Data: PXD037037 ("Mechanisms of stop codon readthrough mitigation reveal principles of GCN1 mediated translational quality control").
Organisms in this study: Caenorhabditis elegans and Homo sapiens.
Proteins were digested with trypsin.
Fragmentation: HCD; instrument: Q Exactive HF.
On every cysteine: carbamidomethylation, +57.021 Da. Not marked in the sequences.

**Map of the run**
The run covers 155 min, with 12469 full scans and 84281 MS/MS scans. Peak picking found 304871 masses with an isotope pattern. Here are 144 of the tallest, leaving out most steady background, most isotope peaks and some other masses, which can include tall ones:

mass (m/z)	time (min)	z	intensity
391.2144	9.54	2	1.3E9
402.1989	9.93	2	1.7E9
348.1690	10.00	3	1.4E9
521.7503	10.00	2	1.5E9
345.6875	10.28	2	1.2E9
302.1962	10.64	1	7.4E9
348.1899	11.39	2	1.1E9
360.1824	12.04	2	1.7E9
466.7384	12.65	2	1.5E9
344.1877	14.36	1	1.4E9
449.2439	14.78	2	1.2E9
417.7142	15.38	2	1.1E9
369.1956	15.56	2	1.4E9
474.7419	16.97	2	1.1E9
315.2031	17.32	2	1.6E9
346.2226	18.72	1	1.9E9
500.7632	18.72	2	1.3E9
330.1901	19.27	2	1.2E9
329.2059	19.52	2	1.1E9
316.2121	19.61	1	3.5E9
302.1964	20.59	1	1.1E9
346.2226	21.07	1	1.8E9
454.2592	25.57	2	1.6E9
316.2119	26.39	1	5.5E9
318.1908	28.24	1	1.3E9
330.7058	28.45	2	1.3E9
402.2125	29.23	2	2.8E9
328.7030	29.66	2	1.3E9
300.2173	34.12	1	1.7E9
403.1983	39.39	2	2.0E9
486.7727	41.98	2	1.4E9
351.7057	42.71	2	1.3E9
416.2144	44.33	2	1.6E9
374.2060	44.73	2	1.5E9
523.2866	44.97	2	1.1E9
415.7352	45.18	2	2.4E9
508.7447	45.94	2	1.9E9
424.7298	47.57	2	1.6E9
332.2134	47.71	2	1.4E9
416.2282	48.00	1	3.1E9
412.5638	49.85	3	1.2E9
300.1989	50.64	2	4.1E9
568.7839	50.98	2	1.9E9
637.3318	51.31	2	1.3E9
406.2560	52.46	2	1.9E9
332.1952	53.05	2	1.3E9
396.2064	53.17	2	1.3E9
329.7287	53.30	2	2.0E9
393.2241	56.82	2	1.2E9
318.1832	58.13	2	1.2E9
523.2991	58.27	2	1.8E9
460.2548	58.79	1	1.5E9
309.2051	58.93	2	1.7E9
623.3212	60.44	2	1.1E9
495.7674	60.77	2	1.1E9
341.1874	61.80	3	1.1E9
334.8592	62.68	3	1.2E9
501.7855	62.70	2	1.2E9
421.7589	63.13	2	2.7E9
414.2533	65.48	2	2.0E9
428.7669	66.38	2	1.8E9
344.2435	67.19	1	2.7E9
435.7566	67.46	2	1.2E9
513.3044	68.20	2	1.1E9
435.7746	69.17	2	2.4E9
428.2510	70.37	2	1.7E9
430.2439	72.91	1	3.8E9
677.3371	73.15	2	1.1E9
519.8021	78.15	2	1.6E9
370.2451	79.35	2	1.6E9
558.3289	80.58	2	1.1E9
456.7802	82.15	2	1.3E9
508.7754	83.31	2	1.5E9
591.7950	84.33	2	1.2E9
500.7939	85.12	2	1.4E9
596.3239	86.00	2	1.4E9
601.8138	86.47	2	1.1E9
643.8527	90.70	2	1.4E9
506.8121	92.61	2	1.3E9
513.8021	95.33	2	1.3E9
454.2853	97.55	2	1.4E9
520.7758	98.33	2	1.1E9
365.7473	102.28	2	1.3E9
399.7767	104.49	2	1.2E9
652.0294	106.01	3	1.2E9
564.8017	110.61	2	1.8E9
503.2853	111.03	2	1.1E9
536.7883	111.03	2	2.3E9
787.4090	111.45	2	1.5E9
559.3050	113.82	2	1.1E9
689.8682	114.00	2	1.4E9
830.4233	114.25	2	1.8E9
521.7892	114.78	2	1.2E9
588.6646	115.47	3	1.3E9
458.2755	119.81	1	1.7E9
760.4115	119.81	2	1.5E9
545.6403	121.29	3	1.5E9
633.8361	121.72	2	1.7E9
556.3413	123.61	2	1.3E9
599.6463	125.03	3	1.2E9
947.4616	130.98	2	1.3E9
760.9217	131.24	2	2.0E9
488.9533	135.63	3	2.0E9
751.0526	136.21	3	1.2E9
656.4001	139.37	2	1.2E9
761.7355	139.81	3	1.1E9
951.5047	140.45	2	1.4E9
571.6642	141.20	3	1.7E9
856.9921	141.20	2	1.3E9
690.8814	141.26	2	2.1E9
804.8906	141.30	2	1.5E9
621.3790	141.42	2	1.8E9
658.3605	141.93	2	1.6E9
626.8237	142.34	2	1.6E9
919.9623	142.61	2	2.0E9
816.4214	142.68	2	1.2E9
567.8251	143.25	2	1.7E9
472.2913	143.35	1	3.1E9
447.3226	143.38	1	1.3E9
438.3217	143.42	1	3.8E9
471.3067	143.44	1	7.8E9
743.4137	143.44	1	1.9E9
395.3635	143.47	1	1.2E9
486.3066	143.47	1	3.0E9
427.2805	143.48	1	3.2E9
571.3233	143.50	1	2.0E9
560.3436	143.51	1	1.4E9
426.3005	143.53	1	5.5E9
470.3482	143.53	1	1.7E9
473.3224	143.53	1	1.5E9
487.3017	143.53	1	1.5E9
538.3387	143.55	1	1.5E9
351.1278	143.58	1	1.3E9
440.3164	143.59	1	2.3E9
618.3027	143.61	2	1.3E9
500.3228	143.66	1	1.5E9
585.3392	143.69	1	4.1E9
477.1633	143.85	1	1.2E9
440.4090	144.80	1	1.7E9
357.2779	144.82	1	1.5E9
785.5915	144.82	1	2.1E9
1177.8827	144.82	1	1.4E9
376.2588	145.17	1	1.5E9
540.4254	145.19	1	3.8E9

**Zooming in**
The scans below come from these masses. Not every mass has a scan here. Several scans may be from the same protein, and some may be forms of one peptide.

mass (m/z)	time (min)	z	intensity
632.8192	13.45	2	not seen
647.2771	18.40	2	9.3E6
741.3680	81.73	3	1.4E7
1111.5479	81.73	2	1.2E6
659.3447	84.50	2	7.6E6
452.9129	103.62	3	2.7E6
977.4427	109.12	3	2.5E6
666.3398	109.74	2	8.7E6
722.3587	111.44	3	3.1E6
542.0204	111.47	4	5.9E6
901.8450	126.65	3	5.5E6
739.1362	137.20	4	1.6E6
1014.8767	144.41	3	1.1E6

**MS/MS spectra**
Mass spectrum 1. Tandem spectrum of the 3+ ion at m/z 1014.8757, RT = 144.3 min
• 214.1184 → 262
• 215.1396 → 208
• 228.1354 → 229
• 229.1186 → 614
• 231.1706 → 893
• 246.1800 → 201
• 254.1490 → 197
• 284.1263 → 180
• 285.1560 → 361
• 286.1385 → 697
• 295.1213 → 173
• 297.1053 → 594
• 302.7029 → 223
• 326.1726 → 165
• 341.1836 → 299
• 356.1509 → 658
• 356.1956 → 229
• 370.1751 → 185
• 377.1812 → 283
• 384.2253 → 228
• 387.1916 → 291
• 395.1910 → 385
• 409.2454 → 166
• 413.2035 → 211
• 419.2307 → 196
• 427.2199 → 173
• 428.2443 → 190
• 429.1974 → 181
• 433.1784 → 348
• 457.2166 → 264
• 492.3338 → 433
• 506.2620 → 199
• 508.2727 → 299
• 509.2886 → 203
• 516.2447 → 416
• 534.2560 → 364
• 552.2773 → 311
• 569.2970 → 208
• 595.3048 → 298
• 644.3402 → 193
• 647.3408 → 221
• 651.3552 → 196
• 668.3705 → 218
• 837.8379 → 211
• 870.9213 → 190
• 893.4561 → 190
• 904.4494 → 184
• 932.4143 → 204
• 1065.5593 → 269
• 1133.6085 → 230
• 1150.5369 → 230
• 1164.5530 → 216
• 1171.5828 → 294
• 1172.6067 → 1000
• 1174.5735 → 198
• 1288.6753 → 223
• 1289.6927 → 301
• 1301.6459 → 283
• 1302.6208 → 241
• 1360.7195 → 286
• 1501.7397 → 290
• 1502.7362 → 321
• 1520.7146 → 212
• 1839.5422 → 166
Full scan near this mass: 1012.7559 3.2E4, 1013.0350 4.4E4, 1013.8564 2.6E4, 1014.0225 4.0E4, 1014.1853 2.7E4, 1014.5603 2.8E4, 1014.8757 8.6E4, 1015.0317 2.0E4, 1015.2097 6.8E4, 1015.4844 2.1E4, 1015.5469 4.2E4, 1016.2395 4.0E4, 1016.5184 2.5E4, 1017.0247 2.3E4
ID: DIGTFITFGLLVEAAAFAAHYFGIDGILV selected as M+1
Estimated probability: 0.90
Other possibilities: none
Peak annotations:
214.1184  internal AAA
229.1186  b2
231.1706  y2
286.1385  b3
387.1916  b4
419.2307  internal IGTF
506.2620  a5
516.2447  b5-H2O
534.2560  b5
647.3408  b6
1065.5593  b10
1133.6085  y10

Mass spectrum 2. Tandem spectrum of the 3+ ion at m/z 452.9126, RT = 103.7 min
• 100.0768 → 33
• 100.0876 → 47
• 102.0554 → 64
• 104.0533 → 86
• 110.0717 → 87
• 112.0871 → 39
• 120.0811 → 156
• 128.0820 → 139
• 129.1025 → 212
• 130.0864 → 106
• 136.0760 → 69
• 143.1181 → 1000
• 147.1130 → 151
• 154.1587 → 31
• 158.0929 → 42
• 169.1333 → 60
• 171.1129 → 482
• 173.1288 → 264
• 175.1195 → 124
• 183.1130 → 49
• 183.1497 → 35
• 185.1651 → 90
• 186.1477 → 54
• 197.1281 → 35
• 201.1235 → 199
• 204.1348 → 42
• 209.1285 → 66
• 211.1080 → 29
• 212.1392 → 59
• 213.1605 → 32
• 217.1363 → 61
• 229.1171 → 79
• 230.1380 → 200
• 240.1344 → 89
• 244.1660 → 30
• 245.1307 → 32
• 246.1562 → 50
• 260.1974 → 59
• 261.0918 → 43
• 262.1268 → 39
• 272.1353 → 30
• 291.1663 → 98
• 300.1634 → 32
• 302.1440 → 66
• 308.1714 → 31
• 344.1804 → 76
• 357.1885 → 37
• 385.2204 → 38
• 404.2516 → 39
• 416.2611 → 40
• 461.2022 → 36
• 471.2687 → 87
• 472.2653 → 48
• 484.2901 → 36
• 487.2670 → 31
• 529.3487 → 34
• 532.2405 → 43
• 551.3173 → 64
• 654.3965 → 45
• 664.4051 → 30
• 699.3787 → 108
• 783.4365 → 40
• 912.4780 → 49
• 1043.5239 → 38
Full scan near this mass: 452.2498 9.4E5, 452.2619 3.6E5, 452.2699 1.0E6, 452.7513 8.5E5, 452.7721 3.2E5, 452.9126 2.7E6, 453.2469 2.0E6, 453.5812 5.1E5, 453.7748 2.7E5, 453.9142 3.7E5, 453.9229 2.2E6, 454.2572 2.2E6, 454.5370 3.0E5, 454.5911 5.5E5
ID: ISLMEESIGHLK
Estimated probability: 0.99
Other possibilities: none
Peak annotations:
102.0554  imm(E)
104.0533  imm(M)
110.0717  imm(H)
129.1025  y1-H2O
130.0864  y1-NH3
147.1130  y1
173.1288  a2
183.1130  b2-H2O
201.1235  b2
260.1974  y2
308.1714  internal IGH
654.3965  y6
783.4365  y7
912.4780  y8
1043.5239  y9

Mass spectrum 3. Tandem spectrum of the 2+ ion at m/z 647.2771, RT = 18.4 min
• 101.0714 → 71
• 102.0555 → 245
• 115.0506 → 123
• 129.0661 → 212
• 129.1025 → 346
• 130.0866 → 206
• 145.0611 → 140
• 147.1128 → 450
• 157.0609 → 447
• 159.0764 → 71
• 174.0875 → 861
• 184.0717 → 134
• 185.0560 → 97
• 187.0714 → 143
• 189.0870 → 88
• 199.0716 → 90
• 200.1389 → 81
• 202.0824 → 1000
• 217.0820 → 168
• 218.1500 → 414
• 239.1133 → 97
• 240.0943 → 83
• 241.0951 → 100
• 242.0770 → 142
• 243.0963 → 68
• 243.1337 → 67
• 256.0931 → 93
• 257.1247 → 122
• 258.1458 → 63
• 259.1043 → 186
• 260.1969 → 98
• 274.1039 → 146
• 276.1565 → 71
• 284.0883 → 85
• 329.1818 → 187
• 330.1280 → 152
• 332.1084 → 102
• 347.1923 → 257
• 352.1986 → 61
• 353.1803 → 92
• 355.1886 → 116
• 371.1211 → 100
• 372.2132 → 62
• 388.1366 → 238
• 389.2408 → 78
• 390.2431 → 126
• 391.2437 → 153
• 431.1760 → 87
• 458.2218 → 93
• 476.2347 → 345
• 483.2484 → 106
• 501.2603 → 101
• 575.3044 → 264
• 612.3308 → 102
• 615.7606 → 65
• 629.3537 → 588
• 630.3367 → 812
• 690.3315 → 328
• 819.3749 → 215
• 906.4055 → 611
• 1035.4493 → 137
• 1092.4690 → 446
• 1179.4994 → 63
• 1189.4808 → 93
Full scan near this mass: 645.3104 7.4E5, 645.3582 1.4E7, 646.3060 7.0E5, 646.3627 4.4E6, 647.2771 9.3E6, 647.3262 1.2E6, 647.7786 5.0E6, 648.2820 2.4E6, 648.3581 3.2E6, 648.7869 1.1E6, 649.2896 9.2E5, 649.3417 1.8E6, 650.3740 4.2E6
ID: NSGESEDVEEAK
Estimated probability: 0.99
Other possibilities: none
Peak annotations:
102.0555  imm(E)
129.1025  y1-H2O
130.0866  y1-NH3
145.0611  internal SG
147.1128  y1
159.0764  internal GE-CO
174.0875  a2
184.0717  b2-H2O
185.0560  b2-NH3
187.0714  internal GE
189.0870  internal ES-CO
199.0716  internal ES-H2O
200.1389  y2-H2O
202.0824  b2
217.0820  internal ES
218.1500  y2
241.0951  b3-H2O
242.0770  b3-NH3
256.0931  internal SGE-H2O
259.1043  b3
274.1039  internal SGE
329.1818  y3-H2O
330.1280  internal EEA
332.1084  internal SED
347.1923  y3
371.1211  b4-NH3
431.1760  internal SEDV
458.2218  y4-H2O
476.2347  y4
575.3044  y5
690.3315  y6
819.3749  y7
906.4055  y8
1035.4493  y9
1092.4690  y10
1179.4994  y11

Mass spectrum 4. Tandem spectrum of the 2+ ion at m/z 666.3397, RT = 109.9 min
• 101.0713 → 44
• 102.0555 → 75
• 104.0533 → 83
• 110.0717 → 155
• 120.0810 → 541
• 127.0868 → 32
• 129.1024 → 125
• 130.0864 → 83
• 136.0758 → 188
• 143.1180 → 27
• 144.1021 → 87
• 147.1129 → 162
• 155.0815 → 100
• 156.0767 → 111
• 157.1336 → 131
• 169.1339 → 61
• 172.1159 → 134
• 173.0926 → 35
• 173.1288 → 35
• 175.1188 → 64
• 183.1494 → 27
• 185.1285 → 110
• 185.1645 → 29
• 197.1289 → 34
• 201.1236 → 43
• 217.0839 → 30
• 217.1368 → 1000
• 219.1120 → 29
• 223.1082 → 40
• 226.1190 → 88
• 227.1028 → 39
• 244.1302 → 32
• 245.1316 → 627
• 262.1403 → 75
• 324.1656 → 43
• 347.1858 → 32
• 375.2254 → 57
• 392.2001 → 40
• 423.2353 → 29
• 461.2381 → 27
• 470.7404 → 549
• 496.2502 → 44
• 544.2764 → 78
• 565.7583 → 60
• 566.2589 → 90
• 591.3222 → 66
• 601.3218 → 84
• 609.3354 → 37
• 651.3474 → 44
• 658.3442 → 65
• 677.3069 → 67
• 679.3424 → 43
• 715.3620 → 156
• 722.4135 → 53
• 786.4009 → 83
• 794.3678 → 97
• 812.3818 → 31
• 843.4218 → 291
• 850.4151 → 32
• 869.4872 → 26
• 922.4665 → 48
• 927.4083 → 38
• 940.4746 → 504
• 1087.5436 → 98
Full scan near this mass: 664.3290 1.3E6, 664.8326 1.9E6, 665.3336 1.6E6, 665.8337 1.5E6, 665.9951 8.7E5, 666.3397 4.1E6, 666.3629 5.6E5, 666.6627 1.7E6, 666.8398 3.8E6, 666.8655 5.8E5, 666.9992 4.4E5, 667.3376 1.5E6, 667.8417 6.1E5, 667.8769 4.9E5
ID: MIFPGAGGPELDK
Estimated probability: 0.99
Other possibilities: none
Peak annotations:
102.0555  imm(E)
104.0533  imm(M)
120.0810  imm(F)
127.0868  internal PG-CO
129.1024  y1-H2O
130.0864  y1-NH3
147.1129  y1
155.0815  internal PG
217.1368  a2
226.1190  internal PGA
227.1028  internal PE
244.1302  y2-H2O
245.1316  b2
262.1403  y2
375.2254  y3
392.2001  b3
470.7404  y10^2
544.2764  y11^2
601.3218  y5
658.3442  y6
715.3620  y7
786.4009  y8
843.4218  y9
922.4665  y10-H2O
940.4746  y10
1087.5436  y11

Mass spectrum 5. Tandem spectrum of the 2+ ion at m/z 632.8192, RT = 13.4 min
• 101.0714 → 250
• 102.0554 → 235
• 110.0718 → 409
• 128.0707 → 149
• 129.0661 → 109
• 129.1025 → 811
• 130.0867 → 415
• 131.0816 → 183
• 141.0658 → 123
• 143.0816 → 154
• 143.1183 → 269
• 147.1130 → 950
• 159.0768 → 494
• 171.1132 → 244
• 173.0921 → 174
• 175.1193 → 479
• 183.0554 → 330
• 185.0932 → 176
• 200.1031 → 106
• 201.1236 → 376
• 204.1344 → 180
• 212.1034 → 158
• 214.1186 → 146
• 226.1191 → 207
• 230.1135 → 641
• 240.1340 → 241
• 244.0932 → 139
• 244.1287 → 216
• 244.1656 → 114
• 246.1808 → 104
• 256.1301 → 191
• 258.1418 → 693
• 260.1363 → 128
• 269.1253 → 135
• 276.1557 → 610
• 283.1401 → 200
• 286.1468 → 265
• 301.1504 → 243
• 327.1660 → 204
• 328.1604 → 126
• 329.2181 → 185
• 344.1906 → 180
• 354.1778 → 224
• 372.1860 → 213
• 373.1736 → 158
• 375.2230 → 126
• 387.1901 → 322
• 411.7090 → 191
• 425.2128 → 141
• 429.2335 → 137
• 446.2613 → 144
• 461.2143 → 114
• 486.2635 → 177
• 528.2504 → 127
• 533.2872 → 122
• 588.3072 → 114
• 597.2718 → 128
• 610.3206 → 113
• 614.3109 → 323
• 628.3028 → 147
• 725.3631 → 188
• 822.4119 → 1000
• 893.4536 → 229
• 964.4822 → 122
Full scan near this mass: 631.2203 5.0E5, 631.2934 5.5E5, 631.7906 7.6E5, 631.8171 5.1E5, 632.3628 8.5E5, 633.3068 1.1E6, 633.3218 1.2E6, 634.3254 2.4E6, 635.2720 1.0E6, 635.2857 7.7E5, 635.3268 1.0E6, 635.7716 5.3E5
ID: TGAAAAPPHESQK
Estimated probability: 0.99
Other possibilities: none
Peak annotations:
101.0714  imm(Q)
102.0554  imm(E)
110.0718  imm(H)
129.0661  internal GA
129.1025  y1-H2O
130.0867  y1-NH3
131.0816  a2
141.0658  b2-H2O
143.0816  internal AA
147.1130  y1
159.0768  b2
200.1031  internal GAA
212.1034  b3-H2O
214.1186  internal AAA
230.1135  b3
240.1340  internal AAP
258.1418  y2-NH3
283.1401  b4-H2O
301.1504  b4
344.1906  y3-H2O
354.1778  b5-H2O
372.1860  b5
411.7090  y7^2
425.2128  b6-H2O
461.2143  internal PPHE
628.3028  y5
725.3631  y6
822.4119  y7
893.4536  y8
964.4822  y9

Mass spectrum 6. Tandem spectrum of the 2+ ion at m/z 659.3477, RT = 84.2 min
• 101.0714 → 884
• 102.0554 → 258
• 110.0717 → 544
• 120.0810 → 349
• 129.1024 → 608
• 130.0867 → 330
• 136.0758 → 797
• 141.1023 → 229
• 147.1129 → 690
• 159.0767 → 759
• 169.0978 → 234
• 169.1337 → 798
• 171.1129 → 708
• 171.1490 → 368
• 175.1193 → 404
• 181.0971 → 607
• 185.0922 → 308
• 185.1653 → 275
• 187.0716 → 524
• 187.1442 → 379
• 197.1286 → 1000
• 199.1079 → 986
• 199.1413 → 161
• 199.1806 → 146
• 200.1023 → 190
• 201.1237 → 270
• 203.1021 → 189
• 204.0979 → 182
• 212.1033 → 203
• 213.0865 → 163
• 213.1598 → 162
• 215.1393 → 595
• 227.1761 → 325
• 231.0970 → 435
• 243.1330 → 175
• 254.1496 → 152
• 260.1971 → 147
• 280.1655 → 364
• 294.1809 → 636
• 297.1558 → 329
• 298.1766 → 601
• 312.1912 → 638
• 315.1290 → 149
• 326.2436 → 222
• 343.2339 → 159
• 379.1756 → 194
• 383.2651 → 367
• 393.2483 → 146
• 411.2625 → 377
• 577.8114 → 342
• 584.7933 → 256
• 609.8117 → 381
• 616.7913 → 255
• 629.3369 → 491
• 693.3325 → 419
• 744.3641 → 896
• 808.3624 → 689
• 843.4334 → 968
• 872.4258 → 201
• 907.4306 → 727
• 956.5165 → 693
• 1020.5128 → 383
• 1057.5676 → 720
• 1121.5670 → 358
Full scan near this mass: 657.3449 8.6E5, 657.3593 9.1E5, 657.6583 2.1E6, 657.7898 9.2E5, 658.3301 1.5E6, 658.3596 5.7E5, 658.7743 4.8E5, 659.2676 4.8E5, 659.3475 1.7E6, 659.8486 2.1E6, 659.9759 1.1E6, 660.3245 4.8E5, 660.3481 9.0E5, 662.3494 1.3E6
ID: no reliable match

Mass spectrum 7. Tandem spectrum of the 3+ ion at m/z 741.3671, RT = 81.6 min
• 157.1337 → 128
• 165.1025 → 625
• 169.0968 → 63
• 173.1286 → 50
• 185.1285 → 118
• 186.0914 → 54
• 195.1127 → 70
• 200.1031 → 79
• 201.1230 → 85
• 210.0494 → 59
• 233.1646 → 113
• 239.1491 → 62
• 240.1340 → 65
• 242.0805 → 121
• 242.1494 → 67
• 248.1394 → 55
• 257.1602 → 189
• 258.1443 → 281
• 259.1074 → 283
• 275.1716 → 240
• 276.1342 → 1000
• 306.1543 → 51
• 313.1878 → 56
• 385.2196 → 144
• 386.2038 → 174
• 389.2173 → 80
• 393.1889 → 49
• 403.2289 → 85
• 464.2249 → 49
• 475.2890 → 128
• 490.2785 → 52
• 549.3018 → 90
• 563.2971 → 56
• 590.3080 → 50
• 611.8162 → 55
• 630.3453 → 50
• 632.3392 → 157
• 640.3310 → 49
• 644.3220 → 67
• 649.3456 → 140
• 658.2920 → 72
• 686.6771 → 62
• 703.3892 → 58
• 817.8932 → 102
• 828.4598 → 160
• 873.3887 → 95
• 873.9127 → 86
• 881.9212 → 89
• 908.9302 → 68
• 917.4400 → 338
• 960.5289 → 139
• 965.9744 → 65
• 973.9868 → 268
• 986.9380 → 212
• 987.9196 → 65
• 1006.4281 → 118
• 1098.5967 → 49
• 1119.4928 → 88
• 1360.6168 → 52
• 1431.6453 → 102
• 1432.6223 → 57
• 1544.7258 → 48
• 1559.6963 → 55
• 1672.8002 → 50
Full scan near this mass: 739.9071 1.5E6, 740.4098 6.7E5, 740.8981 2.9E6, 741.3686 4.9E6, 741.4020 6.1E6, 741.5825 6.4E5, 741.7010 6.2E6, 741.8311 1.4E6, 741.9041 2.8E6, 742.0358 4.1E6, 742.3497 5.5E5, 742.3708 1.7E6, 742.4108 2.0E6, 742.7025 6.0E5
ID: FQIAQEENYRDPTNIQQK
Estimated probability: 0.90
Other possibilities: none
Peak annotations:
157.1337  internal IA-CO
185.1285  internal IA
200.1031  internal AQ
242.1494  internal QI
248.1394  a2
257.1602  y2-H2O
258.1443  y2-NH3
259.1074  b2-NH3
275.1716  y2
276.1342  b2
313.1878  internal QIA
385.2196  y3-H2O
386.2038  y3-NH3
389.2173  b3
403.2289  y3
817.8932  y13^2
828.4598  y7
881.9212  y14^2
908.9302  y15-NH3^2
917.4400  y15^2
973.9868  y16^2

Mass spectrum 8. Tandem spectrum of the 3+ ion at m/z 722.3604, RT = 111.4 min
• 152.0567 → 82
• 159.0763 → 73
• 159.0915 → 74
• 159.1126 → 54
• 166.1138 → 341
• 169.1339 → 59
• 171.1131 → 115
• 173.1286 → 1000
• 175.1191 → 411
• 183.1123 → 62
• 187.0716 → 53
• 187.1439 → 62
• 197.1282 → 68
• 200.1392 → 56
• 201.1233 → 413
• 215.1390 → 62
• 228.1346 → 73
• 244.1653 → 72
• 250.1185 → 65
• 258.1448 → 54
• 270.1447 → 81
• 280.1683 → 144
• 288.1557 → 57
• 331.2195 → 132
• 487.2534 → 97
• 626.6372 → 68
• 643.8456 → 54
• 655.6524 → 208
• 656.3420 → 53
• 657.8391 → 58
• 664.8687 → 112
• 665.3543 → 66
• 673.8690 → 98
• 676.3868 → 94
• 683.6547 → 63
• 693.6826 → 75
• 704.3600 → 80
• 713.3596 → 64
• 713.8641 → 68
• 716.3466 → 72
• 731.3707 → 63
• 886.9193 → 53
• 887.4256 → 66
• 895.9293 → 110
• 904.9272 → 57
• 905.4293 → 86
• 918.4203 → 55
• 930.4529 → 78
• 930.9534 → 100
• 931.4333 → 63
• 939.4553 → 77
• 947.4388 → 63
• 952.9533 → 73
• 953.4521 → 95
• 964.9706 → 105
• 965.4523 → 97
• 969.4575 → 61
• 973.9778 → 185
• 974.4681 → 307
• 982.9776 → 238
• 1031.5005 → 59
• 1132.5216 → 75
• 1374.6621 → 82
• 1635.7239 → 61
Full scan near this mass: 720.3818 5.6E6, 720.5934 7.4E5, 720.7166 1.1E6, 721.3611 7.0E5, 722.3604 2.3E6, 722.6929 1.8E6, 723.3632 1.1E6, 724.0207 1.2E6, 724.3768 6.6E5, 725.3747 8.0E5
ID: SLSSAEEDFRQLQDLDRR
Estimated probability: 0.90
Other possibilities: none
Peak annotations:
159.0763  internal SA
166.1138  y2^2
173.1286  a2
175.1191  y1
183.1123  b2-H2O
201.1233  b2
270.1447  b3-H2O
280.1683  y4^2
288.1557  b3
331.2195  y2
626.6372  y15^3
655.6524  y16^3
656.3420  y5-H2O
664.8687  y10-H2O^2
665.3543  y10-NH3^2
673.8690  y10^2
716.3466  precursor-H2O^3
887.4256  y14-NH3^2
930.4529  y15-H2O^2
930.9534  y15-NH3^2
939.4553  y15^2
973.9778  y16-H2O^2
974.4681  y16-NH3^2
982.9776  y16^2

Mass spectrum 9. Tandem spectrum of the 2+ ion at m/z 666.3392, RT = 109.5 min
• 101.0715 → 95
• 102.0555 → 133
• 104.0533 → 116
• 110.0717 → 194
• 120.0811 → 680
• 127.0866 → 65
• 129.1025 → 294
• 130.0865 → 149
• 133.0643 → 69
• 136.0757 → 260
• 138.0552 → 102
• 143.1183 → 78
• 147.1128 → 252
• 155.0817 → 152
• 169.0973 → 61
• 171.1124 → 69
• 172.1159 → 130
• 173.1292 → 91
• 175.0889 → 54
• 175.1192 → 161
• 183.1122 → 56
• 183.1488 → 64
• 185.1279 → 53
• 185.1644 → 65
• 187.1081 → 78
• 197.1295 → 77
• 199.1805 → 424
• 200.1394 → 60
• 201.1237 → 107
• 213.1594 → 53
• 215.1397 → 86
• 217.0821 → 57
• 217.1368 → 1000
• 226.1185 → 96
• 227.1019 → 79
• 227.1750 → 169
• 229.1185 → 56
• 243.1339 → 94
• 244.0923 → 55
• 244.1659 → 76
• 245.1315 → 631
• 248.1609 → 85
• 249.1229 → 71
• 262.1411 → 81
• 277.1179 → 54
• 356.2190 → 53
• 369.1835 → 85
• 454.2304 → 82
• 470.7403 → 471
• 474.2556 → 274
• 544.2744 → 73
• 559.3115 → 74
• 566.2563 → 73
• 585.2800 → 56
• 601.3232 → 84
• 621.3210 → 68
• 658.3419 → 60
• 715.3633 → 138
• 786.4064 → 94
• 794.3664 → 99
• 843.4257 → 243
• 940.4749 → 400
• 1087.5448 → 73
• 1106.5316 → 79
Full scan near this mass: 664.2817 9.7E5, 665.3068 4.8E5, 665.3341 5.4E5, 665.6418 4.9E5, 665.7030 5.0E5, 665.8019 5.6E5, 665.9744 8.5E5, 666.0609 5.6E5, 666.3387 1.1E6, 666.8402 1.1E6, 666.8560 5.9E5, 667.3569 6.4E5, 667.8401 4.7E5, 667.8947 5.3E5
The same precursor as scan 4 and at about the same time. Shared peaks include that scan's y6, y7, y8, y9, y10, y10^2, y11 and y11^2.
ID: MIFPGAGGPELDK
Estimated probability: 0.99
Other possibilities: none
Peak annotations:
102.0555  imm(E)
104.0533  imm(M)
120.0811  imm(F)
127.0866  internal PG-CO
129.1025  y1-H2O
130.0865  y1-NH3
147.1128  y1
155.0817  internal PG
201.1237  internal LD-CO
215.1397  internal EL-CO
217.1368  a2
226.1185  internal PGA
227.1019  internal PE
229.1185  internal LD
243.1339  internal EL
245.1315  b2
262.1411  y2
470.7403  y10^2
544.2744  y11^2
601.3232  y5
658.3419  y6
715.3633  y7
786.4064  y8
843.4257  y9
940.4749  y10
1087.5448  y11

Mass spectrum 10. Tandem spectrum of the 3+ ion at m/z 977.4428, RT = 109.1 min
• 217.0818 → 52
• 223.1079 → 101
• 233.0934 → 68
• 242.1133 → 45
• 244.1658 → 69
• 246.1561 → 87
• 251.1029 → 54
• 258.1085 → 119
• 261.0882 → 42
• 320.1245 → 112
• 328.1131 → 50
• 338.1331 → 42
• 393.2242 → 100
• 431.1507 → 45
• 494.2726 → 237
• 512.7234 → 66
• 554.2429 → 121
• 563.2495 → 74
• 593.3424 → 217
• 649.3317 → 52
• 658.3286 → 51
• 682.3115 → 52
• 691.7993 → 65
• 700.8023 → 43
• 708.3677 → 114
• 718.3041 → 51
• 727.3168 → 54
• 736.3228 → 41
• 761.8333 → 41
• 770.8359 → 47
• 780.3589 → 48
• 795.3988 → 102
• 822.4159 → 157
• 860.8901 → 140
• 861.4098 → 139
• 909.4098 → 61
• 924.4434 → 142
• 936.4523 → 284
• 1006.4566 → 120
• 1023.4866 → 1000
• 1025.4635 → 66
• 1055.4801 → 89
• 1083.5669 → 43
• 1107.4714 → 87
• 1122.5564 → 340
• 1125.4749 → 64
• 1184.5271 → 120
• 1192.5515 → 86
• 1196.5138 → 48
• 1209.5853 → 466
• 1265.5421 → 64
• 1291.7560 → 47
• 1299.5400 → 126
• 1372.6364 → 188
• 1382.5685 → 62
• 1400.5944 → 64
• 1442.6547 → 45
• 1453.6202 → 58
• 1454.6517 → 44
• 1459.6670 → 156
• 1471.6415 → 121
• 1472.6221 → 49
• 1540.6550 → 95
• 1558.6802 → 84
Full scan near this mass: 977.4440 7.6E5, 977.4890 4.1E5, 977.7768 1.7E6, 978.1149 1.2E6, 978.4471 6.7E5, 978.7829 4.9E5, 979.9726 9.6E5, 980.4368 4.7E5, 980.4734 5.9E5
ID: SSTPATHLEMEDTASYSVSNNDVTFAR
Estimated probability: 0.99
Other possibilities: none
Peak annotations:
217.0818  internal DT
223.1079  internal SY-CO
233.0934  internal EM-CO
246.1561  y2
251.1029  internal SY
258.1085  b3-H2O
261.0882  internal EM
320.1245  internal SYS-H2O
338.1331  internal SYS
393.2242  y3
431.1507  internal SNND
494.2726  y4
593.3424  y5
649.3317  internal PATHLE
682.3115  b7
691.7993  b13-H2O^2
700.8023  b13^2
708.3677  y6
727.3168  b14-H2O^2
736.3228  b14^2
770.8359  b15-H2O^2
795.3988  b8
822.4159  y7
924.4434  b9
936.4523  y8
1006.4566  y9-NH3
1023.4866  y9
1055.4801  b10
1122.5564  y10
1184.5271  b11
1192.5515  y11-NH3
1209.5853  y11
1299.5400  b12
1372.6364  y12
1400.5944  b13
1442.6547  y13-NH3
1453.6202  b14-H2O
1459.6670  y13
1471.6415  b14
1540.6550  b15-H2O
1558.6802  b15

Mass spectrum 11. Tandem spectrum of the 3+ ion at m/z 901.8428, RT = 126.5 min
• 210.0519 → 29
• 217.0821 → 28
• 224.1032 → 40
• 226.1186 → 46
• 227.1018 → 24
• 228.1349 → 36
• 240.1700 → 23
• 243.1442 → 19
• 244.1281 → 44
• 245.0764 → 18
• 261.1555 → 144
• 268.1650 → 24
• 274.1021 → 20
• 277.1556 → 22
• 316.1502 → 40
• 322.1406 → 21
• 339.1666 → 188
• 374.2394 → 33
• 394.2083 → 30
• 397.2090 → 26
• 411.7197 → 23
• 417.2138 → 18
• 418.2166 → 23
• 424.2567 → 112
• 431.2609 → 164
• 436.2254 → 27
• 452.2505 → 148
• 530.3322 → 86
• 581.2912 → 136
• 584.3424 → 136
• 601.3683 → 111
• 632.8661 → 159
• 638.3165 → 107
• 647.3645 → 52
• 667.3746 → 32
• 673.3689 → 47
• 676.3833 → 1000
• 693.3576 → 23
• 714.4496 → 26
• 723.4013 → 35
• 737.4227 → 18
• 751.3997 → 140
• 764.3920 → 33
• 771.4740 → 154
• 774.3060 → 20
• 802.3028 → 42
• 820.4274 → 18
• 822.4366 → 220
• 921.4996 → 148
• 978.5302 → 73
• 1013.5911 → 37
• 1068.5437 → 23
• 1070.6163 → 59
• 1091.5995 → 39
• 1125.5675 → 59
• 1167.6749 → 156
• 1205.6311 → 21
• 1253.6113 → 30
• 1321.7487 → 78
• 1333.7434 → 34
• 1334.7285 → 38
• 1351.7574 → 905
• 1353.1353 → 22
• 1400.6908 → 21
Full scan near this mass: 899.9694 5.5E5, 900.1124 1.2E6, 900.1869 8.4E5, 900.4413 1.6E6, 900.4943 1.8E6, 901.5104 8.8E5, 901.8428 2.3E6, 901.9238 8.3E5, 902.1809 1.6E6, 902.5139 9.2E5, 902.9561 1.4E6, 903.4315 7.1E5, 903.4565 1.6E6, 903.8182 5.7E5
ID: no peptide assigned

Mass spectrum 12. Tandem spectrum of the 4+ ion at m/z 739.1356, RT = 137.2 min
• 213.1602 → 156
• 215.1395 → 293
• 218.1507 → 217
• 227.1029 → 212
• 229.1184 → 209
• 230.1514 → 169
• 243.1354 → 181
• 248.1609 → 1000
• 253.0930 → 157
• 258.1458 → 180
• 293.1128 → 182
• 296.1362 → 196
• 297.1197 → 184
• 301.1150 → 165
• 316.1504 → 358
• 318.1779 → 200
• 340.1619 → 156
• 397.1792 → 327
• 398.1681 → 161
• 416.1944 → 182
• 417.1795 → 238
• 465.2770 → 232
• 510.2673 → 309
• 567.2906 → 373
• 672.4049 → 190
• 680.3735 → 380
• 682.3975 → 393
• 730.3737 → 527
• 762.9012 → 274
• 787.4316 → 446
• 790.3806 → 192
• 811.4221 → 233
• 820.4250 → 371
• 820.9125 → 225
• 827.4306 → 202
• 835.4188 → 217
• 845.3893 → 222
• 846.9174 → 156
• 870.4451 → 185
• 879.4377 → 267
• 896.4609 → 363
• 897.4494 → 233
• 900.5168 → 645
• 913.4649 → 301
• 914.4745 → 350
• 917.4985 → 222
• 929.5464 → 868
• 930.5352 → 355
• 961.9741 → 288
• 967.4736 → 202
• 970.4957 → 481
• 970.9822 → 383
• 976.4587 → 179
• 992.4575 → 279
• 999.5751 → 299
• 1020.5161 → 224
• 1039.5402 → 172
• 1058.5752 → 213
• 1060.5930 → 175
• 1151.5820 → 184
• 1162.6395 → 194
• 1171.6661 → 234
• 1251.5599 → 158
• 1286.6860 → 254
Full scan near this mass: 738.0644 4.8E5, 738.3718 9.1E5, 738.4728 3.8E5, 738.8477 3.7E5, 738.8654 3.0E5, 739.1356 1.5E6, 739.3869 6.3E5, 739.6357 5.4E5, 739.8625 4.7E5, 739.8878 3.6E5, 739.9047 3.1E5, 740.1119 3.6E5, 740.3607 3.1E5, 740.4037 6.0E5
ID: TTHGIGLFSVNSVDTHDLEPSIRLDTK selected as M+1
Estimated probability: 0.90
Other possibilities: TTHGIGLFSVN(+0.98)SVDTHDLEPSIRLDTK (prob. 0.05)
The extra dalton could be deamidation or an isotope peak.
Peak annotations (first sequence):
215.1395  internal LE-CO
227.1029  internal EP
229.1184  internal DL
230.1514  y2-H2O
243.1354  internal LE
248.1609  y2
253.0930  internal HD
296.1362  internal THG
316.1504  internal VDT
340.1619  b3
397.1792  b4
465.2770  y8^2
510.2673  b5
567.2906  b6
680.3735  b7
762.9012  y13^2
811.4221  y14-H2O^2
820.4250  y14^2
827.4306  b8
896.4609  b9-H2O
913.4649  y16^2
914.4745  b9
929.5464  y8
961.9741  y17-NH3^2
970.4957  y17^2
1058.5752  y9
1171.6661  y10
1286.6860  y11

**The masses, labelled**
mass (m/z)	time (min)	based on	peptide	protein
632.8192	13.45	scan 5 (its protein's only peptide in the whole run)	TGAAAAPPHESQK	ntl-11 (rests on one peptide)
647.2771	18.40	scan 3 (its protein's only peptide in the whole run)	NSGESEDVEEAK	Vacuolar ATPase assembly protein VMA22 (O01314) (rests on one peptide)
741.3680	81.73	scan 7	FQIAQEENYRDPTNIQQK	spc-1
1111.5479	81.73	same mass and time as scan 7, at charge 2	FQIAQEENYRDPTNIQQK	spc-1
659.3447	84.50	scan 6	unknown	-
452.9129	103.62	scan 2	ISLMEESIGHLK	ifa-4
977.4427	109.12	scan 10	SSTPATHLEMEDTASYSVSNNDVTFAR	Y45G12B.2
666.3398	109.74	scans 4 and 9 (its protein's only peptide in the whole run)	MIFPGAGGPELDK	C4-dicarboxylate ABC transporter (Q9N416) (rests on one peptide)
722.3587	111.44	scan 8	SLSSAEEDFRQLQDLDRR	spc-1
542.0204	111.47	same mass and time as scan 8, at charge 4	SLSSAEEDFRQLQDLDRR	spc-1
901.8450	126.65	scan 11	unknown	-
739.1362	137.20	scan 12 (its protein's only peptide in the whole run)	TTHGIGLFSVNSVDTHDLEPSIRLDTK selected as M+1	Vacuolar ATPase assembly protein VMA22 (O01314) (rests on one peptide)
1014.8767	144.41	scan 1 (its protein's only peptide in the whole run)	DIGTFITFGLLVEAAAFAAHYFGIDGILV selected as M+1	C4-dicarboxylate ABC transporter (Q9N416) (rests on one peptide)

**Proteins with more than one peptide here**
- Scans 1, 4 and 9: 2 peptides of C4-dicarboxylate ABC transporter (CELE_Y39A3CL.3, Q9N416). These scans cover residues 1-13 and 22-50 of its 50 residues.
- Scans 3 and 12: 2 peptides of Vacuolar ATPase assembly protein VMA22 (CELE_F02E9.1, O01314). These scans cover residues 30-56 and 90-101 of its 154 residues.
- Scans 7 and 8: 2 peptides of Spectrin alpha chain (spc-1, Q21408). These scans cover residues 1533-1550 and 2104-2121 of its 2432 residues.